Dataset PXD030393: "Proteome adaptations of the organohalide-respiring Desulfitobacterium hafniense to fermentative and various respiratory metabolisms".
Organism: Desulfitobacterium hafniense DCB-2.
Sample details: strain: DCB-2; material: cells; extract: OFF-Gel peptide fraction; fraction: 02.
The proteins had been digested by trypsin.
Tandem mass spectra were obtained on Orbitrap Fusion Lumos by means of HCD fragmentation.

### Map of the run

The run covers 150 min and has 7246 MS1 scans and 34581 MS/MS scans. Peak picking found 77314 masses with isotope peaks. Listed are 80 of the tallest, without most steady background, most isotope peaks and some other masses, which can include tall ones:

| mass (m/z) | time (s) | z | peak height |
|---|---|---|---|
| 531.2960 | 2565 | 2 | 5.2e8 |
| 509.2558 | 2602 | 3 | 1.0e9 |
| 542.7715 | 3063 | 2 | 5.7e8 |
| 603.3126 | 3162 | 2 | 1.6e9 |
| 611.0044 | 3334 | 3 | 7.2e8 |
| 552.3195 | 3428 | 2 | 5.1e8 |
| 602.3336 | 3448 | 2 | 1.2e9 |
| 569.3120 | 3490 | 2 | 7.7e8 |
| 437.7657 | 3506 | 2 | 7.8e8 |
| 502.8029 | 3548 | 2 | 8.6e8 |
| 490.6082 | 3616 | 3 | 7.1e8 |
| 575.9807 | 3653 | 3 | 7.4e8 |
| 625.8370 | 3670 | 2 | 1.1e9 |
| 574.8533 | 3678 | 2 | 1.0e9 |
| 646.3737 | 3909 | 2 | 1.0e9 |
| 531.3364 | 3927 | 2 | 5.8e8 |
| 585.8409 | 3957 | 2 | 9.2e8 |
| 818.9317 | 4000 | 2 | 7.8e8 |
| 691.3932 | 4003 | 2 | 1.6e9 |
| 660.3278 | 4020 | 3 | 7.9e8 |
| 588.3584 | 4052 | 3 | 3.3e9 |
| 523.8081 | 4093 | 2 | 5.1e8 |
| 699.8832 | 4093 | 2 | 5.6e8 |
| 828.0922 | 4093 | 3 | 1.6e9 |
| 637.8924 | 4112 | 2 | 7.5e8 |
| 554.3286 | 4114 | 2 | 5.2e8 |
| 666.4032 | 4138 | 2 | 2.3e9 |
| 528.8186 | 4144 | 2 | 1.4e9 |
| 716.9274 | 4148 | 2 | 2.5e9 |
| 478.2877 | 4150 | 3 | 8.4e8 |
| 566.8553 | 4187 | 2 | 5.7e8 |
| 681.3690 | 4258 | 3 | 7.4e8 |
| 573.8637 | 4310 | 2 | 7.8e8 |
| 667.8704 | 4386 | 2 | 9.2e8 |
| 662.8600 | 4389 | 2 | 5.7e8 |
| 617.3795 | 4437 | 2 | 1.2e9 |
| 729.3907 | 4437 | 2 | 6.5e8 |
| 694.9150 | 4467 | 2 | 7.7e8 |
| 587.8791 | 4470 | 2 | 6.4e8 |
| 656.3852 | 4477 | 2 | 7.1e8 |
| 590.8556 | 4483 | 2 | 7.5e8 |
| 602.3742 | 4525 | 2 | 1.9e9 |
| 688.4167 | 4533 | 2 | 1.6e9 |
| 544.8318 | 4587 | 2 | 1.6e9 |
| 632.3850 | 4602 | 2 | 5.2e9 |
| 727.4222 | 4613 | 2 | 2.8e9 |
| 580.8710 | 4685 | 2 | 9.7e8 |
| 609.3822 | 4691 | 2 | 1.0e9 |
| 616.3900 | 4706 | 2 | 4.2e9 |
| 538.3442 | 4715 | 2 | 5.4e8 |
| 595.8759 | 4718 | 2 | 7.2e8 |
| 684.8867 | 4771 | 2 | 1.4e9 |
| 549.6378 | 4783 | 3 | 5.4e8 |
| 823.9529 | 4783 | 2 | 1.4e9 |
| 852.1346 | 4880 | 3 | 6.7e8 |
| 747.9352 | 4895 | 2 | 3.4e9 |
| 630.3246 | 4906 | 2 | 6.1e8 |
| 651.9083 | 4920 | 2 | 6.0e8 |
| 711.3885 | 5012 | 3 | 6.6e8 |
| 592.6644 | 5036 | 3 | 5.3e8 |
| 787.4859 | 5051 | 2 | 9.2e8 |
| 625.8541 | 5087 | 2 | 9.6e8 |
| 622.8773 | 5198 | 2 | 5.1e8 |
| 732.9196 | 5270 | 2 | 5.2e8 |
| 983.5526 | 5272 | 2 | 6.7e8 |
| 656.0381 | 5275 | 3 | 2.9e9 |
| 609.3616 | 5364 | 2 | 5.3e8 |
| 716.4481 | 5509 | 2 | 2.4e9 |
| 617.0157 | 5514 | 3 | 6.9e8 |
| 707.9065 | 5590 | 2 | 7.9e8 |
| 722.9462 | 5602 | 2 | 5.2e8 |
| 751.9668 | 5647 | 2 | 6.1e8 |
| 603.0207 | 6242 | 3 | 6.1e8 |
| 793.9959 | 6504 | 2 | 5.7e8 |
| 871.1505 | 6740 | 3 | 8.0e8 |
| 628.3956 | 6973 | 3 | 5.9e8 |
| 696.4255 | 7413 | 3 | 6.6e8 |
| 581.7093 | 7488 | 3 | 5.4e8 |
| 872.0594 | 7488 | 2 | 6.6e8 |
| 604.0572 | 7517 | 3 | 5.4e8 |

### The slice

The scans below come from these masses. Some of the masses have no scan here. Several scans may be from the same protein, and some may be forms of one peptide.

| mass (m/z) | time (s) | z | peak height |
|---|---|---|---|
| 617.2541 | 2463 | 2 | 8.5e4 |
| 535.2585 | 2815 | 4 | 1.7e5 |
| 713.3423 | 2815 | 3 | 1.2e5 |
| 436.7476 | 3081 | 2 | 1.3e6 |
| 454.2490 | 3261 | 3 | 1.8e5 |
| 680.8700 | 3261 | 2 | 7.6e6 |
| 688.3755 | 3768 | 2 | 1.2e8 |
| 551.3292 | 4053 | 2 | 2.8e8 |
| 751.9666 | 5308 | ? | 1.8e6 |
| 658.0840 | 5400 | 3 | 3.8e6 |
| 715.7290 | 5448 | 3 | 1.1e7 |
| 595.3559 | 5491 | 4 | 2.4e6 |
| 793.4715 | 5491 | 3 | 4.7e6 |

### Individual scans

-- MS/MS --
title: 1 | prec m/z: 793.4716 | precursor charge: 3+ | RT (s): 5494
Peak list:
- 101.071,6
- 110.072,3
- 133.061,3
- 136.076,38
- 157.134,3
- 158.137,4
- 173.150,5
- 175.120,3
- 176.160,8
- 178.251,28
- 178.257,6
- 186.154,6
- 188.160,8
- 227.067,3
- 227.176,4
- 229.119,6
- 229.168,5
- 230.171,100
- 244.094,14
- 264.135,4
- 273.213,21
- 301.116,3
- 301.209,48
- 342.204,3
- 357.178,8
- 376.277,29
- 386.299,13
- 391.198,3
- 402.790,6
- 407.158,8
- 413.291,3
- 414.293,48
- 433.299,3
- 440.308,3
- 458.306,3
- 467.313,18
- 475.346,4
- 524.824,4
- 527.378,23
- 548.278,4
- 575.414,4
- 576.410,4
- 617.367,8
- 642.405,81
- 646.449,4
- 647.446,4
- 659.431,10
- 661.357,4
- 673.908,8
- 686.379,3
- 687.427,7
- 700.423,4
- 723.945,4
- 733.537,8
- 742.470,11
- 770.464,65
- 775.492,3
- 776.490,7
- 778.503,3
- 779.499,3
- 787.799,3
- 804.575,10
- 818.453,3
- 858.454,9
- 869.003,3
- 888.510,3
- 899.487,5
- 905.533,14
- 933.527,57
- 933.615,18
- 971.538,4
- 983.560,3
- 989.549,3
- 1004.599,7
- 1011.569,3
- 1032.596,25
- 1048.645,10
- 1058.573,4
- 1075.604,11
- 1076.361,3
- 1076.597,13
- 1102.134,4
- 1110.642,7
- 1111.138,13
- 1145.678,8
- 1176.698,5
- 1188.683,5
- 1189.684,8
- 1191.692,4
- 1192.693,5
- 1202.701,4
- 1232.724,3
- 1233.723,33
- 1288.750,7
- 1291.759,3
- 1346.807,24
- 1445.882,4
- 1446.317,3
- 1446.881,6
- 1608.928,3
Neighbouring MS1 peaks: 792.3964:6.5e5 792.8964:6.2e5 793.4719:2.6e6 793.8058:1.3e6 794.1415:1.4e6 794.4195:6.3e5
Hits:
  [+229.1629]-AILDQYVIGQDEAK[+229.1629]K[+229.1629] (firm, 99%)
Protein: ATP-dependent Clp protease ATP-binding subunit ClpX (clpX, B8FVI0)
Peak labels:
230.171	intact tag
642.405	b4
770.464	b5
933.527	b6
301.209	b1
414.293	b2
136.076	imm(Y)
1233.723	y7
376.277	y1
1032.596	b7
1346.807	y8
527.378	b3
273.213	a1
467.313	y4^2
933.615	y4
244.094	int. DQ
905.533	a6
386.299	a2
742.470	a5
1048.645	y5
804.575	y3
617.367	y7^2
357.178	int. LDQ
673.908	y8^2
733.537	y2
1145.678	b8
407.158	int. DQY
1004.599	a7
1446.881	y9+i
229.119	int. LD
402.790	y3^2
101.071	imm(Q)
1176.698	y6
524.824	y5^2
1202.701	b9
1445.882	y9
227.176	int. IL
301.116	int. GQD
1608.928	y10
869.003	y11^2
787.799	precursor-NH3^3
342.204	int. ILD
458.306	y4-H2O^2
391.198	int. QYV

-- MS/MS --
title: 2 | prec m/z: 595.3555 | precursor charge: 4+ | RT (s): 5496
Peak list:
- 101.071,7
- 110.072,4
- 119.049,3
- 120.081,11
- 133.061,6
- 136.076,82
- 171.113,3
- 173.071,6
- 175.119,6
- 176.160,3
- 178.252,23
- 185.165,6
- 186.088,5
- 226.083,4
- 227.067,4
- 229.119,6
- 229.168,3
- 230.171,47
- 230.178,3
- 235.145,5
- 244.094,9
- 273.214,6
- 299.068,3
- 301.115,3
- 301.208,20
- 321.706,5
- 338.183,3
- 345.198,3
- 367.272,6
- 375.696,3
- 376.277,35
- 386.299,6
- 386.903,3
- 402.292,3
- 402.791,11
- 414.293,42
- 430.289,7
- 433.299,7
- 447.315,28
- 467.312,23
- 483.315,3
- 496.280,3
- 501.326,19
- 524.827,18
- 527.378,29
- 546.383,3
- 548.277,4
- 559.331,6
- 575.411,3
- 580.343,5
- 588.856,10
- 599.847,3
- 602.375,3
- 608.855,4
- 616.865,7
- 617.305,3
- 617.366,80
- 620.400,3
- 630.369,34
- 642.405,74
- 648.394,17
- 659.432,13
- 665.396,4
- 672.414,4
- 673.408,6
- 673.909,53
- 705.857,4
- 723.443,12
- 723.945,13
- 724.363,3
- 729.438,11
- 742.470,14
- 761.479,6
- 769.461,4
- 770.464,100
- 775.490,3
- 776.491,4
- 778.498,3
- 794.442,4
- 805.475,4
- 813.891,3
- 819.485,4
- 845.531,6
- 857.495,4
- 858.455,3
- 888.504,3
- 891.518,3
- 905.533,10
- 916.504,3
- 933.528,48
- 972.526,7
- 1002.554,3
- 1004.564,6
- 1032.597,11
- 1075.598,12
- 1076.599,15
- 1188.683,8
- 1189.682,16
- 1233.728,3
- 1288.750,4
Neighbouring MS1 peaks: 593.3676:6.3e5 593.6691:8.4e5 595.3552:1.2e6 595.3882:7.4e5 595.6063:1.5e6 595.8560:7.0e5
The same neutral mass as scan 1, at another charge and at about the same time. Recurring here: that scan's b7, y1, y3^2, y4^2, y5^2, y7, y7^2 and y8^2.
Hits:
  [+229.1629]-AILDQYVIGQDEAK[+229.1629]K[+229.1629] (firm, 99%)
Protein: ATP-dependent Clp protease ATP-binding subunit ClpX (clpX, B8FVI0)
Peak labels:
770.464	b5
136.076	imm(Y)
617.366	y7^2
642.405	b4
673.909	y8^2
933.528	b6
230.171	intact tag
414.293	b2
376.277	y1
527.378	b3
467.312	y4^2
301.208	b1
524.827	y5^2
742.470	a5
723.945	y9^2+i
723.443	y9^2
402.791	y3^2
1032.597	b7
905.533	a6
588.856	y6^2
244.094	int. DQ
101.071	imm(Q)
273.214	a1
386.299	a2
367.272	y2^2
229.119	int. LD
186.088	int. GQ
580.343	y6-NH3^2
608.855	y7-NH3^2
665.396	y8-NH3^2
1233.728	y7
916.504	b6-NH3
171.113	int. IG
301.115	int. GQD

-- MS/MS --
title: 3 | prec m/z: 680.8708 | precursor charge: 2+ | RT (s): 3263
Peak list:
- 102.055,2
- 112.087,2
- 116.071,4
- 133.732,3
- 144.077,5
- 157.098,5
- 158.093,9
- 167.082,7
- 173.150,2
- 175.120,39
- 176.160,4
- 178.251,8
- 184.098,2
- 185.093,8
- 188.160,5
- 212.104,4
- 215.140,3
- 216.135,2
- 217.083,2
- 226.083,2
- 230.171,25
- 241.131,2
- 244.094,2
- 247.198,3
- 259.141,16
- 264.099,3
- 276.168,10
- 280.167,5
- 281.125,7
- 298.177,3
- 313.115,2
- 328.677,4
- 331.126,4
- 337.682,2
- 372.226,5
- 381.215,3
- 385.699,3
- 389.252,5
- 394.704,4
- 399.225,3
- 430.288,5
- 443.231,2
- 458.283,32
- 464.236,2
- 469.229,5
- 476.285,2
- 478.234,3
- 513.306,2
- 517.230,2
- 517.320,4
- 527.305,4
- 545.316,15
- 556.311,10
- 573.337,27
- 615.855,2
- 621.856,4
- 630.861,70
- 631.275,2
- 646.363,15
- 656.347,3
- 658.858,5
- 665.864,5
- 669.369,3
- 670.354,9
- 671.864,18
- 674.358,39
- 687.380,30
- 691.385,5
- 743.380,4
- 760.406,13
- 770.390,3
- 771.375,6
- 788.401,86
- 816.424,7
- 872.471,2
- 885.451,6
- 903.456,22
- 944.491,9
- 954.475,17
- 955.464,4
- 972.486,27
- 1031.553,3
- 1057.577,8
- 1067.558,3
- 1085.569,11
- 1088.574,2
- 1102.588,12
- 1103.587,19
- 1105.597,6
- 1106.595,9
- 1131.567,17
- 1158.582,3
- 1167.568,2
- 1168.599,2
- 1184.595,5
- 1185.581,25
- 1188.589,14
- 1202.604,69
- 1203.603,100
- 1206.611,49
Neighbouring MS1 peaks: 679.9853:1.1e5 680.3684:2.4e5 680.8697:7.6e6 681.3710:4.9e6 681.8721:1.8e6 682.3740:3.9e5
Hits:
  [+229.1629]-K[+100.0160]SENPSITR (good, 90%)
Protein: ATP-dependent Clp protease ATP-binding subunit ClpX (clpX, B8FVI0)
Peak labels:
788.401	b4
175.120	y1
674.358	b3
458.283	b1
687.380	y6
972.486	b6
573.337	y5
230.171	intact tag
903.456	y8
671.864	precursor-H2O^2
954.475	b6-H2O
259.141	y2-NH3
545.316	b2
646.363	a3
760.406	a4
1085.569	b7
556.311	y5-NH3
276.168	y2
944.491	a6
670.354	y6-NH3
158.093	y1-NH3
1057.577	a7
185.093	int. PS
167.082	int. PS-H2O
816.424	y7
771.375	b4-NH3
885.451	b5
430.288	a1
372.226	y3-NH3
157.098	int. PS-CO
389.252	y3
280.167	int. PSI-H2O
331.126	int. SEN
955.464	b6-NH3
517.320	a2
394.704	b4^2
527.305	b2-H2O
212.104	int. NP
770.390	b4-H2O
399.225	int. PSIT
1067.558	b7-H2O
385.699	b4-H2O^2
298.177	int. PSI
669.369	y6-H2O
215.140	int. IT
656.347	b3-H2O
478.234	b6-NH3^2
112.087	imm(R-NH3)
217.083	int. SE
1168.599	b8-H2O
102.055	imm(E)
244.094	int. EN
443.231	b5^2
226.083	int. EN-H2O
476.285	y4
313.115	int. SEN-H2O

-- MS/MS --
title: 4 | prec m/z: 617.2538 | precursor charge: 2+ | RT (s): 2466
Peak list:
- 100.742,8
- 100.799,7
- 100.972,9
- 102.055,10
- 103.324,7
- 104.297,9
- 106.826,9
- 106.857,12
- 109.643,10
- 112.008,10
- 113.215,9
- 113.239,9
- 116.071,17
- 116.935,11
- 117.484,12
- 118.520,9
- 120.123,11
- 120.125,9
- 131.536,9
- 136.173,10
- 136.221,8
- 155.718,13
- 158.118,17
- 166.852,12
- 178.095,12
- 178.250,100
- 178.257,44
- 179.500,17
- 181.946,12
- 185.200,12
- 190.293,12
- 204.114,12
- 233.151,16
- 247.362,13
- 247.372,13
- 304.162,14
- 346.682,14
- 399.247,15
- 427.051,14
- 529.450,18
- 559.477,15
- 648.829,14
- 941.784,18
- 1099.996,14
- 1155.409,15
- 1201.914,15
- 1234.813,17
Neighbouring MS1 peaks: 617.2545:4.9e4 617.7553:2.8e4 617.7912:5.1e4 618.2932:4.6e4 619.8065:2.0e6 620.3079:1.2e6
Hits: unassigned

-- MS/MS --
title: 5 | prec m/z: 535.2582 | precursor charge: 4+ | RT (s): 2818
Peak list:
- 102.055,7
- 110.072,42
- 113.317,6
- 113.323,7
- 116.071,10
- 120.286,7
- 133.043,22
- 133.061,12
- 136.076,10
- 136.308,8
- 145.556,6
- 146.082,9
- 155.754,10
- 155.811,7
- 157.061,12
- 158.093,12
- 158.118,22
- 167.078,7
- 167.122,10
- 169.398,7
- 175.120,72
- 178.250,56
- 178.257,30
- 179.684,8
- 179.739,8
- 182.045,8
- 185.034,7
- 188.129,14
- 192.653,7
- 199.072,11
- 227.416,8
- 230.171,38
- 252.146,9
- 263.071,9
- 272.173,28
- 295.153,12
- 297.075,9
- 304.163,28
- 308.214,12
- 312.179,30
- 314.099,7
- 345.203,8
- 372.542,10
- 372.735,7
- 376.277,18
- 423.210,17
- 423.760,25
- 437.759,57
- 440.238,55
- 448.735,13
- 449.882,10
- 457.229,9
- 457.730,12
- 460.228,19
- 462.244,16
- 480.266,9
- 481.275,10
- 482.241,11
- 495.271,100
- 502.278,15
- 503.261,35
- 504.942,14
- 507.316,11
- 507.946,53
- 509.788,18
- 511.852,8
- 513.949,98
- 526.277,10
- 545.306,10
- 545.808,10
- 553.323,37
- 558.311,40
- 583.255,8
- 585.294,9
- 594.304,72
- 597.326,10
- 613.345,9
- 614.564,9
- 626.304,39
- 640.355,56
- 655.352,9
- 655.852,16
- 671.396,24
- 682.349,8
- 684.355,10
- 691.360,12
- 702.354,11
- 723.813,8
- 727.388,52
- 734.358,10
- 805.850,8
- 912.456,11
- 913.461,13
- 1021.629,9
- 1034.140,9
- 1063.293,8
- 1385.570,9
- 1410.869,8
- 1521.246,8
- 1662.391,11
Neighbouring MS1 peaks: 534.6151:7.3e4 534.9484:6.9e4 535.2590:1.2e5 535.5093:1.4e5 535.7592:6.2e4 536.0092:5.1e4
Hits:
  [+229.1629]-DDGK[+229.1629]DM[+15.9949]DC[+57.0215]SSLQHR (firm, 99%)
Protein: ABC transporter related (Dhaf_0341, B8G1N5)
Peak labels:
495.271	b5^2
175.120	y1
437.759	b4^2
640.355	y5
440.238	y3
727.388	y6
110.072	imm(H)
626.304	b7^2
230.171	intact tag
553.323	y4
312.179	y2
133.043	imm(C(cam))
460.228	b2
423.210	y3-NH3
158.093	y1-NH3
295.153	y2-NH3

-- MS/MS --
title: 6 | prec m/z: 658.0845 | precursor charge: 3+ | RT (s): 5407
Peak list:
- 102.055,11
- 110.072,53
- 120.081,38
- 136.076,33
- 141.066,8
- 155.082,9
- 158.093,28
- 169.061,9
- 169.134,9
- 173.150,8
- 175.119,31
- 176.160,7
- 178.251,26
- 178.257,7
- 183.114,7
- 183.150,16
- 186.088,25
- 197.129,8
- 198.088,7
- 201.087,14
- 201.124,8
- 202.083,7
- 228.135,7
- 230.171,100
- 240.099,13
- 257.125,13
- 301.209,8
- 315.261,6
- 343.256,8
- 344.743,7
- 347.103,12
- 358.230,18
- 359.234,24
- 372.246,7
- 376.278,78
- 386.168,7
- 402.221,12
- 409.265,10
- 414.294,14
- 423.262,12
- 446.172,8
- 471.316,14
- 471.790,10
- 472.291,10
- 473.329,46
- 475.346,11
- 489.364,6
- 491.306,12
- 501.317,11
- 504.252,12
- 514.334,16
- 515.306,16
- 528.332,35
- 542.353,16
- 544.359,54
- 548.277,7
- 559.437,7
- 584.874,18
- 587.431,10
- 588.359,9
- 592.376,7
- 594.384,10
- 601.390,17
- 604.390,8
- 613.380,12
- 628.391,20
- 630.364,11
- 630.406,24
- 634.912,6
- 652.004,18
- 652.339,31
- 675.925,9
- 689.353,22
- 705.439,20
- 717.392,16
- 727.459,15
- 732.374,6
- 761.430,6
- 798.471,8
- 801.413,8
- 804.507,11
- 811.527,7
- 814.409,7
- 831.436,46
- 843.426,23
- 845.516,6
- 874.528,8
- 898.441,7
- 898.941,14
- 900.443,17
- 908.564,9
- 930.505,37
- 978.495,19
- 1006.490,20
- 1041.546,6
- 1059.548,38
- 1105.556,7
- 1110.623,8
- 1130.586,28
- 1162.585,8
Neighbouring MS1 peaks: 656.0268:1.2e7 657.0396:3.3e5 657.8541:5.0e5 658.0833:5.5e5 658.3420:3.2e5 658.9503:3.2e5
Hits:
  [+229.1629]-K[+229.1629]EEPLLVTIDK[+229.1629] (good, 90%)
Protein: ATP-dependent Clp protease ATP-binding subunit ClpX (clpX, B8FVI0)
Peak labels:
230.171	intact tag
376.278	y1
528.332	b5^2
705.439	y4
584.874	b6^2
491.306	y2
423.262	b3^2
804.507	y5
102.055	imm(E)
472.291	b4^2+i
471.790	b4^2
587.431	b1
675.925	b8-H2O^2
604.390	y3
559.437	a1
845.516	b3

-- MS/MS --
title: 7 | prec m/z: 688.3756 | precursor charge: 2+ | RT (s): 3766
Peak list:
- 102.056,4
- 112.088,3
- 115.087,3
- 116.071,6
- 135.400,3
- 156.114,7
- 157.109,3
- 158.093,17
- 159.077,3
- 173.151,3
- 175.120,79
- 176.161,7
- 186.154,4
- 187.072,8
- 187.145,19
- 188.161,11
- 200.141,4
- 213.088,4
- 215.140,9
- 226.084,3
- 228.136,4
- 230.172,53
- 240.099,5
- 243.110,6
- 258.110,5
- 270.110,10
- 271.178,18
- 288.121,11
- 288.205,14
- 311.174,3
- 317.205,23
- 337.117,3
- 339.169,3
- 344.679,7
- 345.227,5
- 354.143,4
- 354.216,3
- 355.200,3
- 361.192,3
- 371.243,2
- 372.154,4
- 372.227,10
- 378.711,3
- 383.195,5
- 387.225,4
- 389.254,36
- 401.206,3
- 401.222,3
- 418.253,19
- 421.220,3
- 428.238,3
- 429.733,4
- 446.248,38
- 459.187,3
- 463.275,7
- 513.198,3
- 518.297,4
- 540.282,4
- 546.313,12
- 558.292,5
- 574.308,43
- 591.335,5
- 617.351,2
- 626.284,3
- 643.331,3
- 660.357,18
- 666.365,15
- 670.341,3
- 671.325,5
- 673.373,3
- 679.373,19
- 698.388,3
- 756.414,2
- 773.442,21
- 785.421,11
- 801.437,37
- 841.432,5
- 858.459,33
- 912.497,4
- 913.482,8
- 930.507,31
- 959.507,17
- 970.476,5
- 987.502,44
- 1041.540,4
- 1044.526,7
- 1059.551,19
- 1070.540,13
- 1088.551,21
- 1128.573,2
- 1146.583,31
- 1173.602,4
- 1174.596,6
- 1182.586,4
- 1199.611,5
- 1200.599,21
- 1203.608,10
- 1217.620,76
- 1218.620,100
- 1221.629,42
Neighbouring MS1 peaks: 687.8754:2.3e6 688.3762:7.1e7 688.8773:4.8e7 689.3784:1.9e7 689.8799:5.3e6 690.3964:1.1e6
Hits:
  [+229.1629]-SEQNIGETLR (firm, 99%)
Protein: ATP-dependent Clp protease ATP-binding subunit ClpX (clpX, B8FVI0)
Peak labels:
175.120	y1
230.172	intact tag
987.502	b7
574.308	b3
446.248	b2
801.437	b5
389.254	y3
858.459	b6
930.507	y8
317.205	b1
1088.551	b8
773.442	a5
679.373	precursor-H2O^2
1059.551	y9
187.145	int. TL-CO
418.253	a2
271.178	y2-NH3
158.093	y1-NH3
959.507	a7
288.205	y2
1070.540	b8-H2O
546.313	a3
785.421	y7-NH3
288.121	int. GET
270.110	int. GET-H2O
372.227	y3-NH3
215.140	int. TL
187.072	int. GE
913.482	y8-NH3
243.110	int. QN
240.099	int. EQ-H2O
558.292	y5-NH3
970.476	b7-NH3
841.432	b6-NH3
671.325	b4-NH3
258.110	int. EQ
354.143	int. EQN-H2O
912.497	y8-H2O
200.141	int. NI-CO
102.056	imm(E)
228.136	int. NI
1041.540	y9-H2O
372.154	int. EQN
518.297	y4
112.088	imm(R-NH3)
157.109	y1-H2O
159.077	int. GE-CO
401.206	int. IGET
428.238	b2-H2O
670.341	b4-H2O
371.243	y3-H2O

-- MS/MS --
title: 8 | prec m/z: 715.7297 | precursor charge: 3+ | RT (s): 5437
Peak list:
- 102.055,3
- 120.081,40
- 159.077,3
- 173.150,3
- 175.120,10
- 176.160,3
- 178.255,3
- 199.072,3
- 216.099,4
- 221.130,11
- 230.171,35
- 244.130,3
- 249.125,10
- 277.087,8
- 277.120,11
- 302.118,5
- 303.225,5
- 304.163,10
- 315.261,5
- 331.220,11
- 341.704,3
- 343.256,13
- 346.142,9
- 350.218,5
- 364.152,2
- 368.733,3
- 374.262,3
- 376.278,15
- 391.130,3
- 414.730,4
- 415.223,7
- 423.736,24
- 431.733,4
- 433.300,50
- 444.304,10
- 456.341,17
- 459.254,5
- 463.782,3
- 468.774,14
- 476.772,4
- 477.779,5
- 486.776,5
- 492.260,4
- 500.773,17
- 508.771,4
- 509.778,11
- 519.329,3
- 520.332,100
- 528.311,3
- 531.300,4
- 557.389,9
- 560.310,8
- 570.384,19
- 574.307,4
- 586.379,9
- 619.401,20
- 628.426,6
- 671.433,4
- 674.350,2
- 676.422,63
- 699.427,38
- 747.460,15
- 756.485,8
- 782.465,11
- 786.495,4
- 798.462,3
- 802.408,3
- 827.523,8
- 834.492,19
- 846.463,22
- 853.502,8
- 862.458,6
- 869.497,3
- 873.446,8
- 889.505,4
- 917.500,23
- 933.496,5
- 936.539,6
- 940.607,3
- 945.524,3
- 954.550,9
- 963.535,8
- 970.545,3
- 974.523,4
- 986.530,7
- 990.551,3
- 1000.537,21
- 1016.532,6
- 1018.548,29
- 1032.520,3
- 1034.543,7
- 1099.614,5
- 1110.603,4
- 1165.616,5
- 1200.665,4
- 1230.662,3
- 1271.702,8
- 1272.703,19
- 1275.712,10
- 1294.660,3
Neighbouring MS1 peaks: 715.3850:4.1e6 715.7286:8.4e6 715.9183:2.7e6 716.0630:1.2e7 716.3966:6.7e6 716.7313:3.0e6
Hits:
  [+229.1629]-LGRPEATDGEIEEAAK[+229.1629] picked at isotope +1 (speculative, 30%)
Protein: ABC transporter related (Dhaf_0341, B8G1N5), if the peptide is right
Peak labels:
1018.548	y7
1000.537	y7-H2O
500.773	y7-H2O^2
376.278	y1
468.774	b7-H2O^2
343.256	b1
509.778	y7^2
782.465	b5
954.550	b7
853.502	b6
936.539	b7-H2O
315.261	a1
477.779	b7^2
889.505	y6
102.055	imm(E)

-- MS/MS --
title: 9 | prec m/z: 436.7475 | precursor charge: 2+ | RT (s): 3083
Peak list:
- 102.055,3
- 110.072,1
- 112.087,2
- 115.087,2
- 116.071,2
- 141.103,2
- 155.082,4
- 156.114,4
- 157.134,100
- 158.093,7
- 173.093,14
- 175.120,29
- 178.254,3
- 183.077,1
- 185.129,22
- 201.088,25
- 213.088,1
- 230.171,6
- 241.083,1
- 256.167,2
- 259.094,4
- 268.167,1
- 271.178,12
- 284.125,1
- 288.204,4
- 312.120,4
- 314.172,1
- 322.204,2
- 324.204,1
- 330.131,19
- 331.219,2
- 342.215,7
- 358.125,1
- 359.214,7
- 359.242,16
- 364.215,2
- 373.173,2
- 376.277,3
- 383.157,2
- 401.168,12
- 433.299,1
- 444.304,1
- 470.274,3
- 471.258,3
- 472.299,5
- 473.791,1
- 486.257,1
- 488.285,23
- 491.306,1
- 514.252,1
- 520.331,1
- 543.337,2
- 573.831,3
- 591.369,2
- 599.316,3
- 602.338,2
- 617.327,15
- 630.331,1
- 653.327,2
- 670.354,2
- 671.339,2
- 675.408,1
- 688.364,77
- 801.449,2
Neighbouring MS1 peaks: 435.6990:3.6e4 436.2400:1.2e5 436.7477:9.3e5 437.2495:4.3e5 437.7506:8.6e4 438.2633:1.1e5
Hits:
  AIAEEAIR (firm, 99%)
Protein: ATP-dependent Clp protease ATP-binding subunit ClpX (clpX, B8FVI0)
Peak labels:
157.134	a2
688.364	y6
175.120	y1
201.088	int. AE
488.285	y4
185.129	b2
330.131	int. AEE
359.242	y3
617.327	y5
173.093	int. AE-CO
271.178	y2-NH3
401.168	int. AEEA
158.093	y1-NH3
342.215	y3-NH3
288.204	y2
312.120	int. AEE-H2O
259.094	int. EE
102.055	imm(E)
599.316	y5-H2O
470.274	y4-H2O
471.258	y4-NH3
670.354	y6-H2O
671.339	y6-NH3
256.167	b3
112.087	imm(R-NH3)
801.449	y7
241.083	int. EE-H2O
514.252	b5
183.077	int. AE-H2O
314.172	int. IAE
486.257	a5

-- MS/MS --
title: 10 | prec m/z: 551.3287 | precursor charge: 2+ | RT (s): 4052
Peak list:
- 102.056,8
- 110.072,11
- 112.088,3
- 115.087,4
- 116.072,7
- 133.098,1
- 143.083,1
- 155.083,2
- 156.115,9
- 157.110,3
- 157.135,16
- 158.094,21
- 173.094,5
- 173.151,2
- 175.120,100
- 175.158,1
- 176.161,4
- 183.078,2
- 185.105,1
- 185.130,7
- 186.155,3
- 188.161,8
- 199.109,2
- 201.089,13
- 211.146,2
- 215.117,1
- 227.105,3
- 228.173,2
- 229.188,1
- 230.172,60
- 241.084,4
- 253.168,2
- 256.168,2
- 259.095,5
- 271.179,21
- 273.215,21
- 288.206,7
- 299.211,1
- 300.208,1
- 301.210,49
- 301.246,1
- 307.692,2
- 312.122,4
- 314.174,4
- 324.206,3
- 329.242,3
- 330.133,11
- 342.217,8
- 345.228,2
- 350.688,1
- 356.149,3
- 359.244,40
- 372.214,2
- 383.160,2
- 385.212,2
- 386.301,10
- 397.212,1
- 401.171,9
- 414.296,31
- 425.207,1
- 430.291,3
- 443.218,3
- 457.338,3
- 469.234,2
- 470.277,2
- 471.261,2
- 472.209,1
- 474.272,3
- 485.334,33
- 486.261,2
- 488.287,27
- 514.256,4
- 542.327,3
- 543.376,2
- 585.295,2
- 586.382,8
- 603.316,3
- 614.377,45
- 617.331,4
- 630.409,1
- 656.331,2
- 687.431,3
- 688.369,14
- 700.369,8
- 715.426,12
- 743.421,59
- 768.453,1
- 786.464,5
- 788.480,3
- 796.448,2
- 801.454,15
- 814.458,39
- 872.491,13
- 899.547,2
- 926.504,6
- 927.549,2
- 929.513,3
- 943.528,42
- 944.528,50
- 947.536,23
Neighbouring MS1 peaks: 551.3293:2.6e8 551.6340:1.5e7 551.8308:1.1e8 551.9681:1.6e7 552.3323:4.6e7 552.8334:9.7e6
Relative to scan 9, this peptide measures about 229.16 Da heavier. The peaks in common include that scan's y1, y2, y3, y4, y5, y6 and y7. Shifted by that mass: scan 9's b2 to 414.296, b3 to 485.334, b5 to 743.421.
Hits:
  [+229.1629]-AIAEEAIR (firm, 99%)
Protein: ATP-dependent Clp protease ATP-binding subunit ClpX (clpX, B8FVI0)
Peak labels:
175.120	y1
230.172	intact tag
743.421	b5
301.210	b1
614.377	b4
359.244	y3
814.458	b6
485.334	b3
414.296	b2
488.287	y4
273.215	a1
158.094	y1-NH3
271.179	y2-NH3
157.135	int. IA-CO
801.454	y7
688.369	y6
201.089	int. AE
715.426	a5
330.133	int. AEE
386.301	a2
401.171	int. AEEA
342.217	y3-NH3
586.382	a4
102.056	imm(E)
288.206	y2
185.130	int. IA
786.464	a6
259.095	int. EE
173.094	int. AE-CO
312.122	int. AEE-H2O
241.084	int. EE-H2O
617.331	y5
314.174	int. IAE
443.218	int. IAEE
457.338	a3
112.088	imm(R-NH3)
157.110	y1-H2O
542.327	precursor-H2O^2
471.261	y4-NH3
183.078	int. AE-H2O
470.277	y4-H2O
927.549	b7
796.448	b6-H2O
899.547	a7

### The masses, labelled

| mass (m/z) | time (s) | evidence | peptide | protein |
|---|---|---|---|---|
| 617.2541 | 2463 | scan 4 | unlabelled | - |
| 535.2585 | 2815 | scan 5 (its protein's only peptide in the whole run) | [+229.1629]-DDGK[+229.1629]DM[+15.9949]DC[+57.0215]SSLQHR | ABC transporter related (B8G1N5) (rests on one peptide) |
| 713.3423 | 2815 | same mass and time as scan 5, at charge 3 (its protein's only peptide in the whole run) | [+229.1629]-DDGK[+229.1629]DM[+15.9949]DC[+57.0215]SSLQHR | ABC transporter related (B8G1N5) (rests on one peptide) |
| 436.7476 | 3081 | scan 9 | AIAEEAIR | clpX |
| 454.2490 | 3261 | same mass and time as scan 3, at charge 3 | [+229.1629]-K[+100.0160]SENPSITR | clpX |
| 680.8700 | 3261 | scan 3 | [+229.1629]-K[+100.0160]SENPSITR | clpX |
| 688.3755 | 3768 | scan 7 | [+229.1629]-SEQNIGETLR | clpX |
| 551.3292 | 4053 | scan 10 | [+229.1629]-AIAEEAIR | clpX |
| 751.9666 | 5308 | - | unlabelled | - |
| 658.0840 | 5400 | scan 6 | [+229.1629]-K[+229.1629]EEPLLVTIDK[+229.1629] | clpX |
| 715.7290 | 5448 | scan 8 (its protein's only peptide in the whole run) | [+229.1629]-LGRPEATDGEIEEAAK[+229.1629] picked at isotope +1 (only a guess) | ABC transporter related (B8G1N5), if the peptide is right (rests on one peptide) |
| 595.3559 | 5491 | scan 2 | [+229.1629]-AILDQYVIGQDEAK[+229.1629]K[+229.1629] | clpX |
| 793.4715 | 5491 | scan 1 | [+229.1629]-AILDQYVIGQDEAK[+229.1629]K[+229.1629] | clpX |

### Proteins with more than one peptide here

- Scans 1, 2, 3, 6, 7, 9 and 10: 5 peptides of ATP-dependent Clp protease ATP-binding subunit ClpX (clpX, B8FVI0). These scans cover residues 69-83, 189-197, 274-283, 352-359 and 401-411 of its 421 residues.